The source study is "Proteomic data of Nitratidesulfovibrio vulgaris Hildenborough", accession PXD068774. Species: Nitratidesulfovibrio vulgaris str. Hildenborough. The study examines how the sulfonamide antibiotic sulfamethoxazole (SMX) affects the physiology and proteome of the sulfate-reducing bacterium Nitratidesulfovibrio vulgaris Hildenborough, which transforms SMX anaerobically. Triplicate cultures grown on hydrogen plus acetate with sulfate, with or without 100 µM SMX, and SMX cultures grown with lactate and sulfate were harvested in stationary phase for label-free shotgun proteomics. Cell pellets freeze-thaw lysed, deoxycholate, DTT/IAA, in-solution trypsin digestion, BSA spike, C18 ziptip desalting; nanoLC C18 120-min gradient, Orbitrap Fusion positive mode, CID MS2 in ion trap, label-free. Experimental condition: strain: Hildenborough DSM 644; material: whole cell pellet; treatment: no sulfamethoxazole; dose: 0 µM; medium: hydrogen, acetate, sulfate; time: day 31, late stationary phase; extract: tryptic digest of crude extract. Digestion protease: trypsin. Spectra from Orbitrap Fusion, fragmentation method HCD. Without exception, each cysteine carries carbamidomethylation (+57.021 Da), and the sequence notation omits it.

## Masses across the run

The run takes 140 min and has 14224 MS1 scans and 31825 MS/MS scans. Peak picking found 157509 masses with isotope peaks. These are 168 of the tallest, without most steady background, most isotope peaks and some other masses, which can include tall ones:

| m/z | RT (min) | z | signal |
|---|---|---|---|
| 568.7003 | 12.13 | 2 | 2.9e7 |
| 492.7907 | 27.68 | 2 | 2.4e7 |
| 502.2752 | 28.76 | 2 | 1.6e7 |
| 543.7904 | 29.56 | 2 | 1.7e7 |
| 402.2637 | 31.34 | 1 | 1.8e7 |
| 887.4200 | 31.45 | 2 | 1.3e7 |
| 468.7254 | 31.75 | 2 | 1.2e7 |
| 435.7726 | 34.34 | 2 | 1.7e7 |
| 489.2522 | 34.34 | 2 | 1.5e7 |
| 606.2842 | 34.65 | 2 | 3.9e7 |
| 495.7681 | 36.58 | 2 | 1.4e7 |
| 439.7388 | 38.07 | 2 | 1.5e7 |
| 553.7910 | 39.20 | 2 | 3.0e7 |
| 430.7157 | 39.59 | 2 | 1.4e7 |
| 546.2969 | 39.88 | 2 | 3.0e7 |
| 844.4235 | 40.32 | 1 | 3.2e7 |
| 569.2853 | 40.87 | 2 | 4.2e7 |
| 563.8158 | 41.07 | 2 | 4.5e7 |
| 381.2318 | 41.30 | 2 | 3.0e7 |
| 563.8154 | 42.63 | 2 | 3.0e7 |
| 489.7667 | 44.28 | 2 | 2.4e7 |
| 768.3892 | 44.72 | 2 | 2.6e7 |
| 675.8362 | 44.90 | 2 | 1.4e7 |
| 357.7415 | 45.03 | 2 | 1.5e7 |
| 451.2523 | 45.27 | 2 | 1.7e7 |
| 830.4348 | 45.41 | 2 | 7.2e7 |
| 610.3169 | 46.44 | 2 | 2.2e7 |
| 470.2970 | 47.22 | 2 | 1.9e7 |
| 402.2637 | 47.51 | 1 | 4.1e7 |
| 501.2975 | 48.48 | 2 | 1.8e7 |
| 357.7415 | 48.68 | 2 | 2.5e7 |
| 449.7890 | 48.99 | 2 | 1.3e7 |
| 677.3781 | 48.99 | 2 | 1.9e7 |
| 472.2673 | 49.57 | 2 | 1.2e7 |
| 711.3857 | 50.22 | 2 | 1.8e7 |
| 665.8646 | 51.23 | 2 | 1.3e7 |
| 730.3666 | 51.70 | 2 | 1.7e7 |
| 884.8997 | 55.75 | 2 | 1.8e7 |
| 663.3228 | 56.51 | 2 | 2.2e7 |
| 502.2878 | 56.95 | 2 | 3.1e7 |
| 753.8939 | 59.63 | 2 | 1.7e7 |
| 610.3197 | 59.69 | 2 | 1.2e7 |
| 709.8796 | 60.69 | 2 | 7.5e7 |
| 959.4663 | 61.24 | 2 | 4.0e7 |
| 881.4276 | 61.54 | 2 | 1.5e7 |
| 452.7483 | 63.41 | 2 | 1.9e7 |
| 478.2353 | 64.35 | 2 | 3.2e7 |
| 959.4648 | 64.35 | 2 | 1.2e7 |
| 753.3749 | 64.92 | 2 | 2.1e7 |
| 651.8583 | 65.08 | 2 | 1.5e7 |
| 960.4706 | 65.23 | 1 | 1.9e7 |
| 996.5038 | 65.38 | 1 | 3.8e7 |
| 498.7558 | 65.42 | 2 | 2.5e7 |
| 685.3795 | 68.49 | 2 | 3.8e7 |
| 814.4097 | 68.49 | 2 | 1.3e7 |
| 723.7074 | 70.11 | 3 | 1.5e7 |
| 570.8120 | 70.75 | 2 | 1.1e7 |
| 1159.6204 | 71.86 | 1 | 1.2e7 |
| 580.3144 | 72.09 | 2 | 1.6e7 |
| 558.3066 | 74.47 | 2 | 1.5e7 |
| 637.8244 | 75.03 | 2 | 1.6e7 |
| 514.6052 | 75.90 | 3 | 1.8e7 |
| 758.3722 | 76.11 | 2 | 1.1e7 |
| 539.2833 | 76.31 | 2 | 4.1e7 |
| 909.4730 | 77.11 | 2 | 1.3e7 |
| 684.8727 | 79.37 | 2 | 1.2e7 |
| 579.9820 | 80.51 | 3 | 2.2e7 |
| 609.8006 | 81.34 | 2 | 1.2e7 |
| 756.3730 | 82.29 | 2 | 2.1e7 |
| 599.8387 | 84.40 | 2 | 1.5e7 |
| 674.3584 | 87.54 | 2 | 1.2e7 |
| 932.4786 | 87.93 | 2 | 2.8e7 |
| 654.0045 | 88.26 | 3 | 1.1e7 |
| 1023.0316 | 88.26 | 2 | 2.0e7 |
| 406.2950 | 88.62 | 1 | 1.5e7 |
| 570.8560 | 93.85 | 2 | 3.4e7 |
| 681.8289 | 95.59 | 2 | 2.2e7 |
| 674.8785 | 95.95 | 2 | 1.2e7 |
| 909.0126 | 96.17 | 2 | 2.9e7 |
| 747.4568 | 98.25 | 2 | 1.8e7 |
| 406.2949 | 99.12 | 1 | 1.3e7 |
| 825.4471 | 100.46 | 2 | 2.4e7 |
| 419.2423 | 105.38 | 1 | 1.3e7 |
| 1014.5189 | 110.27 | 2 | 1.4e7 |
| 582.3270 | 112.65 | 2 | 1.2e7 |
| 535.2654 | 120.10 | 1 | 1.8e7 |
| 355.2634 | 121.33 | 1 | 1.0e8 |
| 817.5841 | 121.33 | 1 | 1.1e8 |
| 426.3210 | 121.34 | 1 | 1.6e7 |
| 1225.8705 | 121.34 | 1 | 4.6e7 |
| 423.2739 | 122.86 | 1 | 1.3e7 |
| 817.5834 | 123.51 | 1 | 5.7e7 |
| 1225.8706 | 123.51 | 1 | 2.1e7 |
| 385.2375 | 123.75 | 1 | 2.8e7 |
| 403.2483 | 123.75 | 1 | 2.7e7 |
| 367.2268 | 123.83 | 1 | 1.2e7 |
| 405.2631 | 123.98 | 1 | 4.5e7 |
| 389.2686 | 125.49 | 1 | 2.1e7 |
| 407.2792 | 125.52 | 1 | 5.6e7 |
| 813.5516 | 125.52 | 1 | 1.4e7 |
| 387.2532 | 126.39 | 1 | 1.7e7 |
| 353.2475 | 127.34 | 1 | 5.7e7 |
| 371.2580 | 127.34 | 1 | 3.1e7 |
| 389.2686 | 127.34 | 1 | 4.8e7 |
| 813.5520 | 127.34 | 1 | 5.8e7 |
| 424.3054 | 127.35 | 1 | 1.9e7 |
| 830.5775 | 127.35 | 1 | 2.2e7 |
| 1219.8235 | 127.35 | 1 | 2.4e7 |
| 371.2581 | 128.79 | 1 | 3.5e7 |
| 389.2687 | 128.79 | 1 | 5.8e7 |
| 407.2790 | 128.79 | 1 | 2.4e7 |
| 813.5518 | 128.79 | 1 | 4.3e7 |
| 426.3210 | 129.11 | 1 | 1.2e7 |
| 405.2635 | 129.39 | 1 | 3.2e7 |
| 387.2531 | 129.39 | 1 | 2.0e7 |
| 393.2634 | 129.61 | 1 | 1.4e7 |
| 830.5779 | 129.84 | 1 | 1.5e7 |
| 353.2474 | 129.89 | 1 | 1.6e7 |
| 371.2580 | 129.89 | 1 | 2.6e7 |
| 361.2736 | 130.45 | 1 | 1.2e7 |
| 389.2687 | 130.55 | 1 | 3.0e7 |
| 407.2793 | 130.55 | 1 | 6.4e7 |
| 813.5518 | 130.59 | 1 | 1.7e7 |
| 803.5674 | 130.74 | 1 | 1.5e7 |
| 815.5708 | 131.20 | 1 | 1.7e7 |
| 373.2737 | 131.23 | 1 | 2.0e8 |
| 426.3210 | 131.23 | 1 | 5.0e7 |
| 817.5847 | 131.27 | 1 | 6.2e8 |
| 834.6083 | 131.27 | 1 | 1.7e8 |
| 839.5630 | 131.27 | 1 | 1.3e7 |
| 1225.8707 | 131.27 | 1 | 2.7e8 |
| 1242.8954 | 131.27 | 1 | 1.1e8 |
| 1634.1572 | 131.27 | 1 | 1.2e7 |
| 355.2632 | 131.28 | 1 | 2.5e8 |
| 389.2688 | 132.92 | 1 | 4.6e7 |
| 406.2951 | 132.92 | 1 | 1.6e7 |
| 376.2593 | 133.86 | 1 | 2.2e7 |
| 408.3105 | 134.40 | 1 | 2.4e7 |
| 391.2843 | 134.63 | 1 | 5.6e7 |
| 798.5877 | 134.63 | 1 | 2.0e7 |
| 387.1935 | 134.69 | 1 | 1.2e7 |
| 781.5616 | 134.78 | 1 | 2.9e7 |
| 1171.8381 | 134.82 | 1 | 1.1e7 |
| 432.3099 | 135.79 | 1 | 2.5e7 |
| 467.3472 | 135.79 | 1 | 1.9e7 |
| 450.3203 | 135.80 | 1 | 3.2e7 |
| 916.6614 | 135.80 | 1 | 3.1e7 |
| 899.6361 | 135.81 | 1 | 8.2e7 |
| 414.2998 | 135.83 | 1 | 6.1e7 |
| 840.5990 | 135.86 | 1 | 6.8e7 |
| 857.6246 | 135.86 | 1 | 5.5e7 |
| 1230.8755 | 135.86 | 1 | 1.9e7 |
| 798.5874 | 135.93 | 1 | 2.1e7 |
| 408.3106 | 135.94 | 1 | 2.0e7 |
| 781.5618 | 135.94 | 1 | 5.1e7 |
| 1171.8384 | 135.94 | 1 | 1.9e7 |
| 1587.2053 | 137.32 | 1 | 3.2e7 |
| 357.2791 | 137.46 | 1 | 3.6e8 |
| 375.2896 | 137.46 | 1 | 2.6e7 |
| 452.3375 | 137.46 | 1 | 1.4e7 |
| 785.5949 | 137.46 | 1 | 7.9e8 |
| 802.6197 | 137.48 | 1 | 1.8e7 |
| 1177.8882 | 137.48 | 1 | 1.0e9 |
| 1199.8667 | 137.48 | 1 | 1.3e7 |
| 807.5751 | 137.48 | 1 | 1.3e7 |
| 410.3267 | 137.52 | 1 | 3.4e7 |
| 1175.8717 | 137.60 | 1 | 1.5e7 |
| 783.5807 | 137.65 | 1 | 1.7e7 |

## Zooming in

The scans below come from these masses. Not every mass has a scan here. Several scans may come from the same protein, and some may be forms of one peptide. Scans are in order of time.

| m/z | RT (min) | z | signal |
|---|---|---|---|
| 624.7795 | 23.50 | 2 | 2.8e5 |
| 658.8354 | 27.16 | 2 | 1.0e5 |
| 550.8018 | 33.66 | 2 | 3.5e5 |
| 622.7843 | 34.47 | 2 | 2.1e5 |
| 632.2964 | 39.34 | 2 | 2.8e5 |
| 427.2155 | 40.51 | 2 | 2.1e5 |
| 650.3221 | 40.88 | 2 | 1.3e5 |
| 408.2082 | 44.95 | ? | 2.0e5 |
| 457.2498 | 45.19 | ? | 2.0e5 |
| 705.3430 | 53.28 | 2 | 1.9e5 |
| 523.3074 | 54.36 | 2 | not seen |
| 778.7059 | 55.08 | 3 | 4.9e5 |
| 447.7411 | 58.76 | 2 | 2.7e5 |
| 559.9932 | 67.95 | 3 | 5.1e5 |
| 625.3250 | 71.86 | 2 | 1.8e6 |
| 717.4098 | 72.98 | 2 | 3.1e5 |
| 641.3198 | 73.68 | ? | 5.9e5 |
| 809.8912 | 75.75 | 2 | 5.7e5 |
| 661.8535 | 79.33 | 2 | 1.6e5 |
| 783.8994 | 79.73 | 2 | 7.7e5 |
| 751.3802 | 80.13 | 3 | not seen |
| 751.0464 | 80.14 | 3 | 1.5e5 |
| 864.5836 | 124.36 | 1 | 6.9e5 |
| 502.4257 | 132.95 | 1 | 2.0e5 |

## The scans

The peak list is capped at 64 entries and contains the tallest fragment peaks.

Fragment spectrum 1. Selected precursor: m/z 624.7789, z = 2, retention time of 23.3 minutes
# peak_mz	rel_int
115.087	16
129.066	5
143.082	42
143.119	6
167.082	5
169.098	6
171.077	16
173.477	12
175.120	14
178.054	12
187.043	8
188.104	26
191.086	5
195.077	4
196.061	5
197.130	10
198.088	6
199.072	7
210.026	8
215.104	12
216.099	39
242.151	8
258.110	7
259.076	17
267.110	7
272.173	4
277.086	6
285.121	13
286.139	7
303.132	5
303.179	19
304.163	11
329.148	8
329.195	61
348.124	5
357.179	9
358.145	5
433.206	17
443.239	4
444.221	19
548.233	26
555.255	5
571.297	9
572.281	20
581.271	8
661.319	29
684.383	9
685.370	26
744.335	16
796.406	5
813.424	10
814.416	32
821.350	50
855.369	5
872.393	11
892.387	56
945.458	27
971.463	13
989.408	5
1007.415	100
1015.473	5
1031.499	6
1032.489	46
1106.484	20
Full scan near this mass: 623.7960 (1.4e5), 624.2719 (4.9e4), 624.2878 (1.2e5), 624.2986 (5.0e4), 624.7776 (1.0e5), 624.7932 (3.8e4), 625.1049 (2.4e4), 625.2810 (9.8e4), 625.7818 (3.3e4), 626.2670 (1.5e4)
Candidate peptides:
1. AAVDACIDEER - 99%
Fragment annotation:
175.120	y1
304.163	y2
433.206	y3
548.233	y4
661.319	y5
821.350	y6
892.387	y7
1007.415	y8
1106.484	y9
143.082	b2
242.151	b3
357.179	b4
989.408	y8-H2O
115.087	a2
286.139	AVD internal
Likely interfering peptide: NTSMEIQNGPR [z=2] - b2 216.099, y2 272.173, b3 303.132, y3 329.195, y4 443.239, y5 571.297, y6 684.383, y7 813.424, y9 1031.499

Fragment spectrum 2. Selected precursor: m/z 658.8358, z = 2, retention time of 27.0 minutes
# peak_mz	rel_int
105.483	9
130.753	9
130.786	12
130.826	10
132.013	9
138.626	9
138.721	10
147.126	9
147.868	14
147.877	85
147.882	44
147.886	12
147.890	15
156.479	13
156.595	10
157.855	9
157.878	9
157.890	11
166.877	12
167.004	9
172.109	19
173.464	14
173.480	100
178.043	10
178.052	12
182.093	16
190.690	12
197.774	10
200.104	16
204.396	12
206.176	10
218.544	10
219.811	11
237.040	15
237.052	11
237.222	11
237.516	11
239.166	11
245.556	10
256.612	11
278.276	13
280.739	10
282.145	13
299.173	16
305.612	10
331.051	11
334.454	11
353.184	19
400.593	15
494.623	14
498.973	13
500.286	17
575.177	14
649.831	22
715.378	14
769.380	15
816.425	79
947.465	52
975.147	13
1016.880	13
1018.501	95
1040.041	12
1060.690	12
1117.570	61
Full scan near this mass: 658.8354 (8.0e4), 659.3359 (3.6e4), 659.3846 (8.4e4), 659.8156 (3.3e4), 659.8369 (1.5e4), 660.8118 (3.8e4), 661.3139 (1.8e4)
Candidate peptides:
1. QAVAMTTNPEVR - 99%
Fragment annotation:
500.286	y4
715.378	y6
816.425	y7
947.465	y8
1018.501	y9
1117.570	y10
200.104	b2
299.173	b3
182.093	b2-H2O
282.145	b3-NH3
353.184	b4-NH3
172.109	a2
649.831	prec-H2O++

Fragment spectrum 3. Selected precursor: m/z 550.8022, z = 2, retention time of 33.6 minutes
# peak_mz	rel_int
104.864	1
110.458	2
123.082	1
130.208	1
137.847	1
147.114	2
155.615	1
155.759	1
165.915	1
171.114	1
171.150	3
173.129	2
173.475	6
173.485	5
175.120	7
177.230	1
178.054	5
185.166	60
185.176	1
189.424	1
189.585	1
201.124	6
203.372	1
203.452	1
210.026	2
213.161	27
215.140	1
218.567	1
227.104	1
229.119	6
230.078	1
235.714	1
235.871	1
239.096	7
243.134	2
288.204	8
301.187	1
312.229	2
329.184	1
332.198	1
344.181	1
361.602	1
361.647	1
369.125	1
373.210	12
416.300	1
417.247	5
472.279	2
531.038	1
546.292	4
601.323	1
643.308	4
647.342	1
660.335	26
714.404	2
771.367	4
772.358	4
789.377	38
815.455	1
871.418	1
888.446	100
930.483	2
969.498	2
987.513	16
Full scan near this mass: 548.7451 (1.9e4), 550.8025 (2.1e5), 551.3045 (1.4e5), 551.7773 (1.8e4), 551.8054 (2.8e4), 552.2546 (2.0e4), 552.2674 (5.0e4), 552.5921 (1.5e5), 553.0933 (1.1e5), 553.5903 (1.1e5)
Candidate peptides:
1. LVVENEELR - 99%
Fragment annotation:
175.120	y1
288.204	y2
417.247	y3
546.292	y4
660.335	y5
789.377	y6
888.446	y7
987.513	y8
213.161	b2
312.229	b3
643.308	y5-NH3
771.367	y6-H2O
772.358	y6-NH3
871.418	y7-NH3
969.498	y8-H2O
185.166	a2
201.124	VE-CO internal
215.140	EL-CO internal
229.119	VE internal
243.134	EL internal
Likely interfering peptide: IGDTIEVPEK [z=2] - y1 147.114, b2 171.114, y3 373.210, y4 472.279, y5 601.323, y6 714.404, y7 815.455, y8 930.483

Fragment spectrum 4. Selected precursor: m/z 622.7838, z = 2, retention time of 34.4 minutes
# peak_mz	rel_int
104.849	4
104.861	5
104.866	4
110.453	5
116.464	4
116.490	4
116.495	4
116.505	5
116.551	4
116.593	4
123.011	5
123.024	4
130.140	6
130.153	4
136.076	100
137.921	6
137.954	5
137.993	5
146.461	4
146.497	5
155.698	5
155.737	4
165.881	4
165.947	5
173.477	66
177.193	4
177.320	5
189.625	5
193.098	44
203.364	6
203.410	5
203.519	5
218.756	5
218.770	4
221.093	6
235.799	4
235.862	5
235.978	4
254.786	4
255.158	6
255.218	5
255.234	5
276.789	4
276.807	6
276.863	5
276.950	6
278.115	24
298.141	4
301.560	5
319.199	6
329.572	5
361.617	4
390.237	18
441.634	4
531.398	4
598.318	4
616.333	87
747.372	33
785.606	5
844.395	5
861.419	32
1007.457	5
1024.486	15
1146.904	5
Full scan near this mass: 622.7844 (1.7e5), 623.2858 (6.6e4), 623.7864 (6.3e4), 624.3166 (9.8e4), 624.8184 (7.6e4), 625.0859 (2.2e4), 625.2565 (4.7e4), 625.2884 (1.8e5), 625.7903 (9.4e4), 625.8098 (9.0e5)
Candidate peptides:
1. GYYNMPEATAK - 99%
Fragment annotation:
319.199	y3
390.237	y4
616.333	y6
747.372	y7
861.419	y8
1024.486	y9
221.093	b2
598.318	y6-H2O
844.395	y8-NH3
1007.457	y9-NH3
193.098	a2
278.115	YN internal
298.141	PEA internal
136.076	immonium Y

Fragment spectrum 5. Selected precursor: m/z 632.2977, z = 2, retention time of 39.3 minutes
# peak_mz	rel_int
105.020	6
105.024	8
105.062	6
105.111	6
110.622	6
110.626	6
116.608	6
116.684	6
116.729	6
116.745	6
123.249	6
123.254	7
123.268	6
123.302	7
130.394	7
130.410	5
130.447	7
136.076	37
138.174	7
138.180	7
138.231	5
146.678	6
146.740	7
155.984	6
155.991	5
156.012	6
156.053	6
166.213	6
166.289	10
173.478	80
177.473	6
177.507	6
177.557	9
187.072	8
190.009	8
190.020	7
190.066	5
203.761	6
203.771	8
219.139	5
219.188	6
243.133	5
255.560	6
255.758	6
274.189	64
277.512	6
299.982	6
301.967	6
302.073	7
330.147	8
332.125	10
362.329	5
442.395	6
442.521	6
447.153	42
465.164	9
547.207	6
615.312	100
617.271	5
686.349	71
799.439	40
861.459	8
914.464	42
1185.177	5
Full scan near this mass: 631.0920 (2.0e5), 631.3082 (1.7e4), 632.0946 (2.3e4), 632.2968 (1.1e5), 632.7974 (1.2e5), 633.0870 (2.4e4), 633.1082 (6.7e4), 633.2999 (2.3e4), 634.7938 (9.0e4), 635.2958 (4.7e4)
Candidate peptides:
1. EGYDLAPEDVR - 99%
Fragment annotation:
274.189	y2
615.312	y5
686.349	y6
799.439	y7
914.464	y8
187.072	b2
465.164	b4
332.125	b3-H2O
447.153	b4-H2O
136.076	immonium Y

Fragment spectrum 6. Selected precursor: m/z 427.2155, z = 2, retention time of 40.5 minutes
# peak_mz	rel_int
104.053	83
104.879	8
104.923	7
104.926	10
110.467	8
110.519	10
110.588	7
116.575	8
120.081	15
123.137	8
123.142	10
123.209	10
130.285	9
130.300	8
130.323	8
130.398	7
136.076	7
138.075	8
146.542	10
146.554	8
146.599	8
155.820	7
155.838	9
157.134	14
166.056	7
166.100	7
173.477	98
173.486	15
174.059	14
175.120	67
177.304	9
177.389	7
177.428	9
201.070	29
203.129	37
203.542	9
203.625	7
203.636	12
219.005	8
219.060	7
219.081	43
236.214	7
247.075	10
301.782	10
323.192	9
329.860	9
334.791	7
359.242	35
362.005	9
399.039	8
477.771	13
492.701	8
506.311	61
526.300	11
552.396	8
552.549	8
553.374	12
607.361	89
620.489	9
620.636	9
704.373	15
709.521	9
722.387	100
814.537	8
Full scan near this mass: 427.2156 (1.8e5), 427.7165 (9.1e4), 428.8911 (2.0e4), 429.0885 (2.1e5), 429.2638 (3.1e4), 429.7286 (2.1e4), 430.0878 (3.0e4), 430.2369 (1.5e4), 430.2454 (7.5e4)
Candidate peptides:
1. MDTFAIR - 98%
Fragment annotation:
175.120	y1
359.242	y3
506.311	y4
607.361	y5
722.387	y6
247.075	b2
704.373	y6-H2O
219.081	a2
104.053	immonium M
120.081	immonium F

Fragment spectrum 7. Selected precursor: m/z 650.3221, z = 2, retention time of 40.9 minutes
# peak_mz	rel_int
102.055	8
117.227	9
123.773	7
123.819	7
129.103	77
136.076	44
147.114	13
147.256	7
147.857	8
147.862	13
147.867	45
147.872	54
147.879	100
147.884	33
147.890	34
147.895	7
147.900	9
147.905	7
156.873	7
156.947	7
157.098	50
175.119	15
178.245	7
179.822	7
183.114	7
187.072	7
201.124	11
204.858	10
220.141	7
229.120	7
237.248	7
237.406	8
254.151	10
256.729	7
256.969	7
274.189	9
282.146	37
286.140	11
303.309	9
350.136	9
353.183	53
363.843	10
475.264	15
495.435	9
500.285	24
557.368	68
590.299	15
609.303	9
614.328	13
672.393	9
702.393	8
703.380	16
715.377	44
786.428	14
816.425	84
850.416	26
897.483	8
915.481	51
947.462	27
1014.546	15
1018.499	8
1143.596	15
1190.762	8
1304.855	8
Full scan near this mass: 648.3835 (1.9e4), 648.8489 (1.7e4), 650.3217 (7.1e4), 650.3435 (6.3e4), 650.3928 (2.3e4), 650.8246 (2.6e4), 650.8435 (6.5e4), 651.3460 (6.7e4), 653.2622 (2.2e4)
Against scan 2, the neutral mass is about 17.03 Da lighter. Recurring here: scan 2's y4, y6, y7, y8 and y9. Shifted by that mass: scan 2's b3 to 282.146.
Candidate peptides:
1. (pyro)-QAVAMTTNPEVR - 99%
Fragment annotation:
175.119	y1
274.189	y2
500.285	y4
614.328	y5
715.377	y6
816.425	y7
947.462	y8
1018.499	y9
282.146	b3
353.183	b4
254.151	a3
102.055	immonium E
Likely interfering peptide: GVEVENDPSLLK [z=2] - y1 147.114, b2 157.098, b3 286.140, y5 557.368, y6 672.393, y8 915.481, y9 1014.546, y10 1143.596

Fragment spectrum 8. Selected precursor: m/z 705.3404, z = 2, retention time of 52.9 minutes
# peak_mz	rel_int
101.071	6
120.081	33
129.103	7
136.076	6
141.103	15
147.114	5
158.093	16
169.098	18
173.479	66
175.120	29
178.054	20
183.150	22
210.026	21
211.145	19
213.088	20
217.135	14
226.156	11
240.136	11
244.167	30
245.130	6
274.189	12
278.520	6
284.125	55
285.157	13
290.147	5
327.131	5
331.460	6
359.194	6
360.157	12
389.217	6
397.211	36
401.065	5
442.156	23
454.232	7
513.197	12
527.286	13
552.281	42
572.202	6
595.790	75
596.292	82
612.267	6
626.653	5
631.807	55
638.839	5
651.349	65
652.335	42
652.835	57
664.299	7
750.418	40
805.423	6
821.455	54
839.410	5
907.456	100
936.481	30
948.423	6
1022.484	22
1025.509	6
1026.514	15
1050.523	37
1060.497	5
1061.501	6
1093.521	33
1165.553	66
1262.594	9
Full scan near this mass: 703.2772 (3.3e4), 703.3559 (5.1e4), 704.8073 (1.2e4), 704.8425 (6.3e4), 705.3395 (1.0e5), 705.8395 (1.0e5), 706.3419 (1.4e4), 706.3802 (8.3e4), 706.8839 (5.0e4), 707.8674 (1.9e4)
Candidate peptides:
1. FPDNDAVVYVDR - 99%
Fragment annotation:
175.120	y1
290.147	y2
389.217	y3
552.281	y4
651.349	y5
750.418	y6
821.455	y7
936.481	y8
1050.523	y9
1165.553	y10
631.807	y11++
245.130	b2
360.157	b3
158.093	y1-NH3
572.202	b5-NH3
217.135	a2
327.131	PDN internal
442.156	PDND internal
513.197	PDNDA internal
612.267	PDNDAV internal
120.081	immonium F
136.076	immonium Y

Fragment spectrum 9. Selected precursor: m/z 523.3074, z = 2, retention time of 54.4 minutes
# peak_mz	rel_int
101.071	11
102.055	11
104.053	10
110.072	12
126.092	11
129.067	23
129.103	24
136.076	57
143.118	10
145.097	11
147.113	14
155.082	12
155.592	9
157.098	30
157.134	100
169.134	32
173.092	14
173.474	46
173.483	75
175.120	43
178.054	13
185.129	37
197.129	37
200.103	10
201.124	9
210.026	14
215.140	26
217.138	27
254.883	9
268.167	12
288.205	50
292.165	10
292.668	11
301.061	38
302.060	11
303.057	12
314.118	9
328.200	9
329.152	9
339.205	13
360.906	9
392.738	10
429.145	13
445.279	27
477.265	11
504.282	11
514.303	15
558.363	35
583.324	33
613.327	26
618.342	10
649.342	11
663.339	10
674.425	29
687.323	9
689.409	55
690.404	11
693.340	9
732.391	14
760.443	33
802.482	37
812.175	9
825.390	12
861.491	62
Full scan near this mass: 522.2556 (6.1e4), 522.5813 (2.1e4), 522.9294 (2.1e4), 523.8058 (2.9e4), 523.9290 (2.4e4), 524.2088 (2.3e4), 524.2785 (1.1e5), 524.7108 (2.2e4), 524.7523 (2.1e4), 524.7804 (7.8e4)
Candidate peptides:
1. ALTAMLVQAK - 99%
Fragment annotation:
147.113	y1
445.279	y4
558.363	y5
689.409	y6
760.443	y7
861.491	y8
185.129	b2
129.103	y1-H2O
201.124	y2-NH3
328.200	y3-H2O
268.167	b3-H2O
339.205	b4-H2O
583.324	b6-H2O
157.134	a2
514.303	prec-H2O++
101.071	immonium Q
104.053	immonium M

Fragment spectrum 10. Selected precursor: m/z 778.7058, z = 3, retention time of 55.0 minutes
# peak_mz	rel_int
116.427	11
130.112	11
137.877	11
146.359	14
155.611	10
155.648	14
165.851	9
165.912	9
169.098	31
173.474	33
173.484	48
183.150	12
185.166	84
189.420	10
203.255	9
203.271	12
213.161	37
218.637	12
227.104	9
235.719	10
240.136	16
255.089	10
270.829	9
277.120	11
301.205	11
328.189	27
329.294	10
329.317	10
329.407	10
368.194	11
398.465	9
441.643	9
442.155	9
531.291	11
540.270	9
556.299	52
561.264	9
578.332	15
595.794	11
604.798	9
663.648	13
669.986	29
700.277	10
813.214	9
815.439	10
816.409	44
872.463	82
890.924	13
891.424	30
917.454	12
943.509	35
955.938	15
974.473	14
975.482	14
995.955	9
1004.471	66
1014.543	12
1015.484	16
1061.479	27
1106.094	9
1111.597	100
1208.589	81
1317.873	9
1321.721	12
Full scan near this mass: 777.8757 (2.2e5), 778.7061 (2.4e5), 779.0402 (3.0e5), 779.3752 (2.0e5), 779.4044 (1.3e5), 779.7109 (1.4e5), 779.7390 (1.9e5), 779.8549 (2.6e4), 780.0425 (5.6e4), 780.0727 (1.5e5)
Candidate peptides:
1. IVDPETNEEVPHGTPGEVVCR - 90%
Fragment annotation:
816.409	y7
917.454	y8
974.473	y9
1208.589	y11
604.798	y11++
890.924	y16++
1061.479	y19++
213.161	b2
328.189	b3
595.794	y11-H2O++
185.166	a2
700.277	PETNEE internal
975.482	y9 13C

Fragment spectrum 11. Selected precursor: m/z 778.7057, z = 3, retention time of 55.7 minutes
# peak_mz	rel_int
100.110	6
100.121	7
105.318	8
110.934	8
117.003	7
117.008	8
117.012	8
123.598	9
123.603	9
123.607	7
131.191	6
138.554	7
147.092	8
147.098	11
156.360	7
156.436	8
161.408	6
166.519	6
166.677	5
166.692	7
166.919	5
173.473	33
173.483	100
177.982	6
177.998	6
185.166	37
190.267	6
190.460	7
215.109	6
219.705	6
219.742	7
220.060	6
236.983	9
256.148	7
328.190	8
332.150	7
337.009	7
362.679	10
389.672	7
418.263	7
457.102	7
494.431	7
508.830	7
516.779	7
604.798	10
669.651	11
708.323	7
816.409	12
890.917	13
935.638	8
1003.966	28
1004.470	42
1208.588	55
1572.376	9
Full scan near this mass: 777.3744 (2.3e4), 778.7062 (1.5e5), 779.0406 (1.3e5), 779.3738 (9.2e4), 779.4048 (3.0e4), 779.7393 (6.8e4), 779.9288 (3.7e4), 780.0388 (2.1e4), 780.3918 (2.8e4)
The same precursor as scan 10. Recurring here: that scan's b3, y7, y11, y11++ and y16++.
Candidate peptides:
1. IVDPETNEEVPHGTPGEVVCR - 60%
2. anything else - 40%
Fragment annotation:
816.409	y7
1208.588	y11
604.798	y11++
890.917	y16++
1003.966	y18++
669.651	y18+++
328.190	b3
185.166	a2
1004.470	y18++ 13C

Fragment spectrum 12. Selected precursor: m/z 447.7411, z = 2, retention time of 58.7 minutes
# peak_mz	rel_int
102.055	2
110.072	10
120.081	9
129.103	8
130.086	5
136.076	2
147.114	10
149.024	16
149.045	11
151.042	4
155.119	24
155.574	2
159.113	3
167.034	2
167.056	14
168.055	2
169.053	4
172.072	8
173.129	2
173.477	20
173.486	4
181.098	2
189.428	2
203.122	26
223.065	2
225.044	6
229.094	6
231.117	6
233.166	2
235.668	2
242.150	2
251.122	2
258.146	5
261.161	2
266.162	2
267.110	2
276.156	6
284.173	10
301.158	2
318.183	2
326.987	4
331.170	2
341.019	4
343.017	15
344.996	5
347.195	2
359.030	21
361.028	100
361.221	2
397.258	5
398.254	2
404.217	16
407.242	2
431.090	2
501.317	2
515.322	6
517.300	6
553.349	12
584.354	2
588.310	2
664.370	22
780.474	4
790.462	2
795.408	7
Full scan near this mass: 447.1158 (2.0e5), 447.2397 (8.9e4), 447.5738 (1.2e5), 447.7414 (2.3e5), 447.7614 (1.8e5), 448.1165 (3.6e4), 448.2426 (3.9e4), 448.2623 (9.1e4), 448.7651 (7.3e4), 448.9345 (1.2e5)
Candidate peptides:
1. VMFLGAEK - 99%
Fragment annotation:
147.114	y1
276.156	y2
347.195	y3
404.217	y4
517.300	y5
664.370	y6
795.408	y7
231.117	b2
129.103	y1-H2O
130.086	y1-NH3
258.146	y2-H2O
203.122	a2
242.150	LGA internal
318.183	FLG internal
102.055	immonium E
120.081	immonium F
Likely interfering peptide: NGGIGVIHK [z=2] - b2 172.072, b3 229.094, y2 284.173, y3 397.258, y5 553.349, y8 780.474

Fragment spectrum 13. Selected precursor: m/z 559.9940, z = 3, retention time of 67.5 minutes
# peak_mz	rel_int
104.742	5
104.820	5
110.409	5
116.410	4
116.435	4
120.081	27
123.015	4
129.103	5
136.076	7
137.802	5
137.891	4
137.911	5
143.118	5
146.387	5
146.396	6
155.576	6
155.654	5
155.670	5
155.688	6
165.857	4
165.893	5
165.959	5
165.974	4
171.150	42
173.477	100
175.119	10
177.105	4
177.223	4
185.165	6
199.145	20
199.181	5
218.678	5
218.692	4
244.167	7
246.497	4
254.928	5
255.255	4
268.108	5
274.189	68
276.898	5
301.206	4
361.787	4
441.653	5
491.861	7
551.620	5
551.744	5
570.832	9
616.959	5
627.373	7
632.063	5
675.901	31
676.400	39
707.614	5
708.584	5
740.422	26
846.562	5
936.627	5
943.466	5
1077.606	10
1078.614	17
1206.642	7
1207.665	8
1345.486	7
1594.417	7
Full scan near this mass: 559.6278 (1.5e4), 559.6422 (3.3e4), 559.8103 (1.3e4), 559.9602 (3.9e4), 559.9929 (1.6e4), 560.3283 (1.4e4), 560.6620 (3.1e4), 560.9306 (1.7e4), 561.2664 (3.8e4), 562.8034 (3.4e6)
Candidate peptides:
1. VVEPLGGVRPVSVDVR - 90%
Fragment annotation:
175.119	y1
274.189	y2
570.832	y11++
627.373	y12++
675.901	y13++
740.422	y14++
199.145	b2
171.150	a2
676.400	y13++ 13C

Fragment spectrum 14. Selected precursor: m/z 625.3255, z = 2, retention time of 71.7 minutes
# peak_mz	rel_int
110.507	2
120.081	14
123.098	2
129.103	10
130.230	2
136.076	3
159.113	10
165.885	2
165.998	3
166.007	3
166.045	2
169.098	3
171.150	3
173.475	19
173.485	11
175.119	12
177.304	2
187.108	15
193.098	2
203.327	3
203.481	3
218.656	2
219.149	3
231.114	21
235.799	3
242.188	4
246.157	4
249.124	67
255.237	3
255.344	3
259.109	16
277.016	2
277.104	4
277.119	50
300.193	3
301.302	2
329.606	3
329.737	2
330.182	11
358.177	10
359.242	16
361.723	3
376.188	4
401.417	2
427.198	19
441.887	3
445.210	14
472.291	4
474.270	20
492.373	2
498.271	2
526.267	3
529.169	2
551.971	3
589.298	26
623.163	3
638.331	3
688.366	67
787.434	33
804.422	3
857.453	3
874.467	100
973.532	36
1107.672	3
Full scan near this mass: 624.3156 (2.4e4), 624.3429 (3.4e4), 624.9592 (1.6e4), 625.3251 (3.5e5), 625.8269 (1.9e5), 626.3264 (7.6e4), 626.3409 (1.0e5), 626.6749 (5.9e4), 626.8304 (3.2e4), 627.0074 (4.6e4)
Candidate peptides:
1. EFVSVVDDLAR - 99%
Fragment annotation:
175.119	y1
246.157	y2
359.242	y3
474.270	y4
589.298	y5
688.366	y6
787.434	y7
874.467	y8
973.532	y9
277.119	b2
376.188	b3
259.109	b2-H2O
358.177	b3-H2O
445.210	b4-H2O
249.124	a2
159.113	VS-CO internal
169.098	VS-H2O internal
187.108	VS internal
120.081	immonium F

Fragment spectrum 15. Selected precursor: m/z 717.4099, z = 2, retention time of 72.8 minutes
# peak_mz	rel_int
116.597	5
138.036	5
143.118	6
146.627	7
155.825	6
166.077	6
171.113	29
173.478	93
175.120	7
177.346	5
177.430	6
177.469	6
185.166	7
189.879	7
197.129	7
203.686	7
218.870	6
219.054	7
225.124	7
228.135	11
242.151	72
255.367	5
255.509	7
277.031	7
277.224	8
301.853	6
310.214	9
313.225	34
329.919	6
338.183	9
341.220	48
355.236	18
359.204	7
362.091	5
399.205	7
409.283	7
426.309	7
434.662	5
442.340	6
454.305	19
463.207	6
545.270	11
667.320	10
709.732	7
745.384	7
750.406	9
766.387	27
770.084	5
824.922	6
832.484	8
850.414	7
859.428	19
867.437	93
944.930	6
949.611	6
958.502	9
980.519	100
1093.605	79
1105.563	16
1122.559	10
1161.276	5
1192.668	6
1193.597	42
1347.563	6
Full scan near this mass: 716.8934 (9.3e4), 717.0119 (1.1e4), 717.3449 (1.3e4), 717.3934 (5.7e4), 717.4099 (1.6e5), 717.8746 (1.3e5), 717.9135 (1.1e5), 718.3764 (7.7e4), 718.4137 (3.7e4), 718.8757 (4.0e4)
Candidate peptides:
1. IGAVLLTVNTNYR - 99%
Fragment annotation:
175.120	y1
338.183	y2
667.320	y5
766.387	y6
867.437	y7
980.519	y8
1093.605	y9
1192.668	y10
171.113	b2
242.151	b3
341.220	b4
454.305	b5
850.414	y7-NH3
143.118	a2
313.225	a4
426.309	a5
228.135	GAV internal

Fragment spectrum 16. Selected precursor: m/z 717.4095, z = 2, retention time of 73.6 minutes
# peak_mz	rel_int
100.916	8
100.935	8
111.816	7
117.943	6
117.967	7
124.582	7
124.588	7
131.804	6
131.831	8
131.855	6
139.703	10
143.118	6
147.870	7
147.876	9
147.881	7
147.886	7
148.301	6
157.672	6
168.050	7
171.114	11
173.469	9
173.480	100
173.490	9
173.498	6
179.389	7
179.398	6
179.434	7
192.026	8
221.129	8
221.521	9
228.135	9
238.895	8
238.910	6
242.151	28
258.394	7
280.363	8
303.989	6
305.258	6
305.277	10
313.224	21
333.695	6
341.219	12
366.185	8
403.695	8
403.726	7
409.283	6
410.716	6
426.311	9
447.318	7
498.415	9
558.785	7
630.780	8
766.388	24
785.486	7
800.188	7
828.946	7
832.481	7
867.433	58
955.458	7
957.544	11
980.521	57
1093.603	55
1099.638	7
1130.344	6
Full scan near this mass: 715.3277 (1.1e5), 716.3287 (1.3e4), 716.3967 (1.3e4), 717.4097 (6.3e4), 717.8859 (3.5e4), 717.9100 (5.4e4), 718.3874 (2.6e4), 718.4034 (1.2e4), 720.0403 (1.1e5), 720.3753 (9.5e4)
Same precursor as scan 15. The peaks in common include that scan's b2, b3, b4, y6, y7, y8 and y9.
Candidate peptides:
1. IGAVLLTVNTNYR - 99%
Fragment annotation:
766.388	y6
867.433	y7
980.521	y8
1093.603	y9
171.114	b2
242.151	b3
341.219	b4
143.118	a2
313.224	a4
228.135	GAV internal

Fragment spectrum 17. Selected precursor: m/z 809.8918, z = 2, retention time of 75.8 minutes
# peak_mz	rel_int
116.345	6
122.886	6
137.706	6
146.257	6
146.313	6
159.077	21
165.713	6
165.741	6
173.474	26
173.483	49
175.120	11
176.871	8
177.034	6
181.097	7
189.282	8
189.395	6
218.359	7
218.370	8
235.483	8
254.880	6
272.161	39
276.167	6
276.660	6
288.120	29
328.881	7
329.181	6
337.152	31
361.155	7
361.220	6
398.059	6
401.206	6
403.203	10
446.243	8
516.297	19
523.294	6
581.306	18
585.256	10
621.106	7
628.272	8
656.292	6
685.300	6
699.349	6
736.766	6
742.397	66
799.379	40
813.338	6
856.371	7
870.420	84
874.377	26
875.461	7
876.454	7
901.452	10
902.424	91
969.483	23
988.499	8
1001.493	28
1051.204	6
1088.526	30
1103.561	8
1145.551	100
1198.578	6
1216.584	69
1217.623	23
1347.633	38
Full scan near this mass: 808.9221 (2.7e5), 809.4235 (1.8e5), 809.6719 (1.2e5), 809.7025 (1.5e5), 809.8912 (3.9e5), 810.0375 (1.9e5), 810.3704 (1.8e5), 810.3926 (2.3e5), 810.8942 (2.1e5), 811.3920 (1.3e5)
Candidate peptides:
1. TGIMAGSVCPEPLMR - 99%
Fragment annotation:
175.120	y1
516.297	y4
742.397	y6
902.424	y7
1001.493	y8
1088.526	y9
1145.551	y10
1216.584	y11
1347.633	y12
159.077	b2
272.161	b3
403.203	b4
1198.578	y11-H2O
699.349	b8-H2O
Likely interfering peptide: QPQYEPMPTEEQVASMYAATR [z=3] - y2 276.167, y5 581.306, y7 799.379, y8 870.420, b7 874.377, y9 969.483

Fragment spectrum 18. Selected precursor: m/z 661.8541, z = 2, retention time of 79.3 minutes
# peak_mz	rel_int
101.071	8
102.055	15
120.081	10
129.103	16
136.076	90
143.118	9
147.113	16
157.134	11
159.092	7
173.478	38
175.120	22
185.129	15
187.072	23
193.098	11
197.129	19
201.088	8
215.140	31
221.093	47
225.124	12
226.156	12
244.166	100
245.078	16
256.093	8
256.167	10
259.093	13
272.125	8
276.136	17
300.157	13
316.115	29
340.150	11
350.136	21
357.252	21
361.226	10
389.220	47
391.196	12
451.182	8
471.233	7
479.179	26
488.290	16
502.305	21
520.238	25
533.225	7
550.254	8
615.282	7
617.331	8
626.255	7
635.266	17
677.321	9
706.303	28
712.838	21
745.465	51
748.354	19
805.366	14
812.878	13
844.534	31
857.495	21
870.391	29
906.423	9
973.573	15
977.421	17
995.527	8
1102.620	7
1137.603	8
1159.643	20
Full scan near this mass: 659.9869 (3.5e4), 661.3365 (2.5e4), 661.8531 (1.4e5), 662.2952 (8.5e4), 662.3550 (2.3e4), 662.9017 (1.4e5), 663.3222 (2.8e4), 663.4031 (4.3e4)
Candidate peptides:
1. YGEEVGAFIIPK - 99%
Fragment annotation:
147.113	y1
244.166	y2
357.252	y3
745.465	y7
844.534	y8
973.573	y9
1102.620	y10
1159.643	y11
221.093	b2
350.136	b3
479.179	b4
635.266	b6
706.303	b7
129.103	y1-H2O
226.156	y2-H2O
193.098	a2
451.182	a4
187.072	GE internal
259.093	EE internal
276.136	GAF internal
316.115	GEE internal
389.220	GAFI internal
102.055	immonium E
120.081	immonium F
136.076	immonium Y

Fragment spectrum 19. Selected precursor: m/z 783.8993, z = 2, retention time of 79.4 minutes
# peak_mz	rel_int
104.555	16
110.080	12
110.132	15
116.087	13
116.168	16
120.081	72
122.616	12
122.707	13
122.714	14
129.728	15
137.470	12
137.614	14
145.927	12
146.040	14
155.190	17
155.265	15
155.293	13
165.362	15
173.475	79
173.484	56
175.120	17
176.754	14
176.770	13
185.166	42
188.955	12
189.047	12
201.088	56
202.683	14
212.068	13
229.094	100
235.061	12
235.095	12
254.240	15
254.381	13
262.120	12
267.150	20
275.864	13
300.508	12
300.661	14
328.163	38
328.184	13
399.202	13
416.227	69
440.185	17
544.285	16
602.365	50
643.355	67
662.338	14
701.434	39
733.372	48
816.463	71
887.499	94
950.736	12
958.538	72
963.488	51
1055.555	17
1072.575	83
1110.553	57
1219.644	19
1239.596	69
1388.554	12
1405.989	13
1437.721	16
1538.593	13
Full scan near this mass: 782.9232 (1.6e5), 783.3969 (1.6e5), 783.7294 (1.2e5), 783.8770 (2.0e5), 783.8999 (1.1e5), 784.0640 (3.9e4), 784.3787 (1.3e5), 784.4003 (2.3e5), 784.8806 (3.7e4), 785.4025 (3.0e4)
Candidate peptides:
1. AEFFNAADVTAAAIR - 99%
Fragment annotation:
175.120	y1
602.365	y6
701.434	y7
816.463	y8
887.499	y9
958.538	y10
1072.575	y11
1219.644	y12
201.088	b2
1055.555	y11-NH3
120.081	immonium F
Likely interfering peptide: NNVEFMVADEASLK [z=2] - b2 229.094, b3 328.163, y6 662.338, y7 733.372, y9 963.488, y10 1110.553, y11 1239.596

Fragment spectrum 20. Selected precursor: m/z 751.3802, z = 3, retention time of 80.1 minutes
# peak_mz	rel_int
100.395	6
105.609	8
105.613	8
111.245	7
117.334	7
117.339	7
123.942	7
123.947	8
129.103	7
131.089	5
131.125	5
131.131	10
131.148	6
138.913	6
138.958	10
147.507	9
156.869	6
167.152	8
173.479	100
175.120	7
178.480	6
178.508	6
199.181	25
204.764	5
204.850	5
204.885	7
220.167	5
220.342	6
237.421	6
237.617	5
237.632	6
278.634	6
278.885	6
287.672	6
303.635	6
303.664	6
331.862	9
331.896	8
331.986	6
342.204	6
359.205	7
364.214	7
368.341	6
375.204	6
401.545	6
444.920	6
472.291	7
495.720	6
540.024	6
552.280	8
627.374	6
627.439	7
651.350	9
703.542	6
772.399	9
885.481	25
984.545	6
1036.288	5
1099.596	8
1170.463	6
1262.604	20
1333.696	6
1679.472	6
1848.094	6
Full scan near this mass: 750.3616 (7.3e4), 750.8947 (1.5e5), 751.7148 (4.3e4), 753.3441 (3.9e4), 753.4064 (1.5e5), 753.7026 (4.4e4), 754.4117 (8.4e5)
Candidate peptides:
1. ILDETAAKFPDNDAVVYVDR via the M+1 peak - 80%
2. anything else - 20%
Fragment annotation:
175.120	y1
552.280	y4
651.350	y5
1262.604	y11
342.204	b3
199.181	a2

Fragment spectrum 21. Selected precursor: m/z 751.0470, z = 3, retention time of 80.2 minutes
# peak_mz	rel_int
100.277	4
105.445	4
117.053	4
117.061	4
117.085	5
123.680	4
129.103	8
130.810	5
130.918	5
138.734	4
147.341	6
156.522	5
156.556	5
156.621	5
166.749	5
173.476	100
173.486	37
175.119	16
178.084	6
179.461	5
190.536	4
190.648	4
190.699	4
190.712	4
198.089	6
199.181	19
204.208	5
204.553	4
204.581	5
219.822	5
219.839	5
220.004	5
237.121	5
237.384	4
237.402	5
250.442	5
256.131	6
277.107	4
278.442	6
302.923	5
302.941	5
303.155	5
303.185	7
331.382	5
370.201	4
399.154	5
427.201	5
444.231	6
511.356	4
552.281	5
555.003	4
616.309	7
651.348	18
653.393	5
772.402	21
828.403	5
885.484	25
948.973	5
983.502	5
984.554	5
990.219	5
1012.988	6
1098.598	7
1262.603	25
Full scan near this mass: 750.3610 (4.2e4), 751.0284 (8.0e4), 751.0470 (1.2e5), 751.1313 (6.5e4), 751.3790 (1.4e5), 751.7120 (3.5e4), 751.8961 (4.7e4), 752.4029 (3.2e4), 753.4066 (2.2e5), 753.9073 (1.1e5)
Against scan 8, the neutral mass is about 841.45 Da heavier. Recurring here: that scan's y1, y4 and y5.
Candidate peptides:
1. ILDETAAKFPDNDAVVYVDR - 90%
Fragment annotation:
175.119	y1
552.281	y4
651.348	y5
1262.603	y11
1012.988	y18++
199.181	a2

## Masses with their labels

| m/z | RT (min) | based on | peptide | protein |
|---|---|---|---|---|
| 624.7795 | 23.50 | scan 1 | AAVDACIDEER | Rubrerythrin diiron-binding domain-containing protein (Q729F3) |
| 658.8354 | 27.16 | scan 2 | QAVAMTTNPEVR | Rubrerythrin diiron-binding domain-containing protein (Q729F3) |
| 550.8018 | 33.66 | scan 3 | LVVENEELR | Sigma-54 dependent transcriptional regulator/response regulator (Q72C65) |
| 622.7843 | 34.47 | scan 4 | GYYNMPEATAK | AMP-binding enzyme family protein (Q726P1) |
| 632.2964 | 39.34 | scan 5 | EGYDLAPEDVR | AMP-binding enzyme family protein (Q726P1) |
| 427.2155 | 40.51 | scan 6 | MDTFAIR | AMP-binding enzyme family protein (Q726P1) |
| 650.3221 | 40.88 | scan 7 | (pyro)-QAVAMTTNPEVR | Rubrerythrin diiron-binding domain-containing protein (Q729F3) |
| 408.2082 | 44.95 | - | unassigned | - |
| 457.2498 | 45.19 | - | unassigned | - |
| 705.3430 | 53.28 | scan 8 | FPDNDAVVYVDR | AMP-binding enzyme family protein (Q726P1) |
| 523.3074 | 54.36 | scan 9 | ALTAMLVQAK | Rubrerythrin diiron-binding domain-containing protein (Q729F3) |
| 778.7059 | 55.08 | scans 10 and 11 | IVDPETNEEVPHGTPGEVVCR | AMP-binding enzyme family protein (Q726P1) |
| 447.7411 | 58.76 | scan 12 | VMFLGAEK | AMP-binding enzyme family protein (Q726P1) |
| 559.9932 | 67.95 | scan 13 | VVEPLGGVRPVSVDVR | Sigma-54 dependent transcriptional regulator/response regulator (Q72C65) |
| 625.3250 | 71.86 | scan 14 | EFVSVVDDLAR | AMP-binding enzyme family protein (Q726P1) |
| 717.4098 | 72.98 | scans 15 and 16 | IGAVLLTVNTNYR | AMP-binding enzyme family protein (Q726P1) |
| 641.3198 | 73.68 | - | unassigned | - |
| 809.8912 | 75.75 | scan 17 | TGIMAGSVCPEPLMR | AMP-binding enzyme family protein (Q726P1) |
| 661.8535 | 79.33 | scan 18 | YGEEVGAFIIPK | AMP-binding enzyme family protein (Q726P1) |
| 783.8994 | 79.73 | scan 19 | AEFFNAADVTAAAIR | Rubrerythrin diiron-binding domain-containing protein (Q729F3) |
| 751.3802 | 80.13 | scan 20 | ILDETAAKFPDNDAVVYVDR via the M+1 peak (uncertain) | AMP-binding enzyme family protein (Q726P1), if the peptide is right |
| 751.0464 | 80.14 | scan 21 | ILDETAAKFPDNDAVVYVDR | AMP-binding enzyme family protein (Q726P1) |
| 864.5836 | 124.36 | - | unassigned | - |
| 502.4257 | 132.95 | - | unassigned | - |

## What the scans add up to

- Scans 1, 2, 7, 9 and 19: 4 peptides of Rubrerythrin diiron-binding domain-containing protein (DVU_2398, Q729F3). These scans cover residues 2-16, 27-38, 137-147 and 152-161 of its 163 residues.
- Scans 3 and 13: 2 peptides of Sigma-54 dependent transcriptional regulator/response regulator (DVU_1419, Q72C65). These scans cover residues 122-130 and 262-277 of its 459 residues.
- Scans 4, 5, 6, 8, 10, 12, 14, 15, 16, 17, 18 and 21: 11 peptides of AMP-binding enzyme family protein (DVU_3065, Q726P1). These scans cover residues 1-7, 14-33, 41-51, 84-96, 153-160, 311-325, 376-396, 403-413 and 480-502 of its 550 residues. Scans 11 and 20 may belong here too.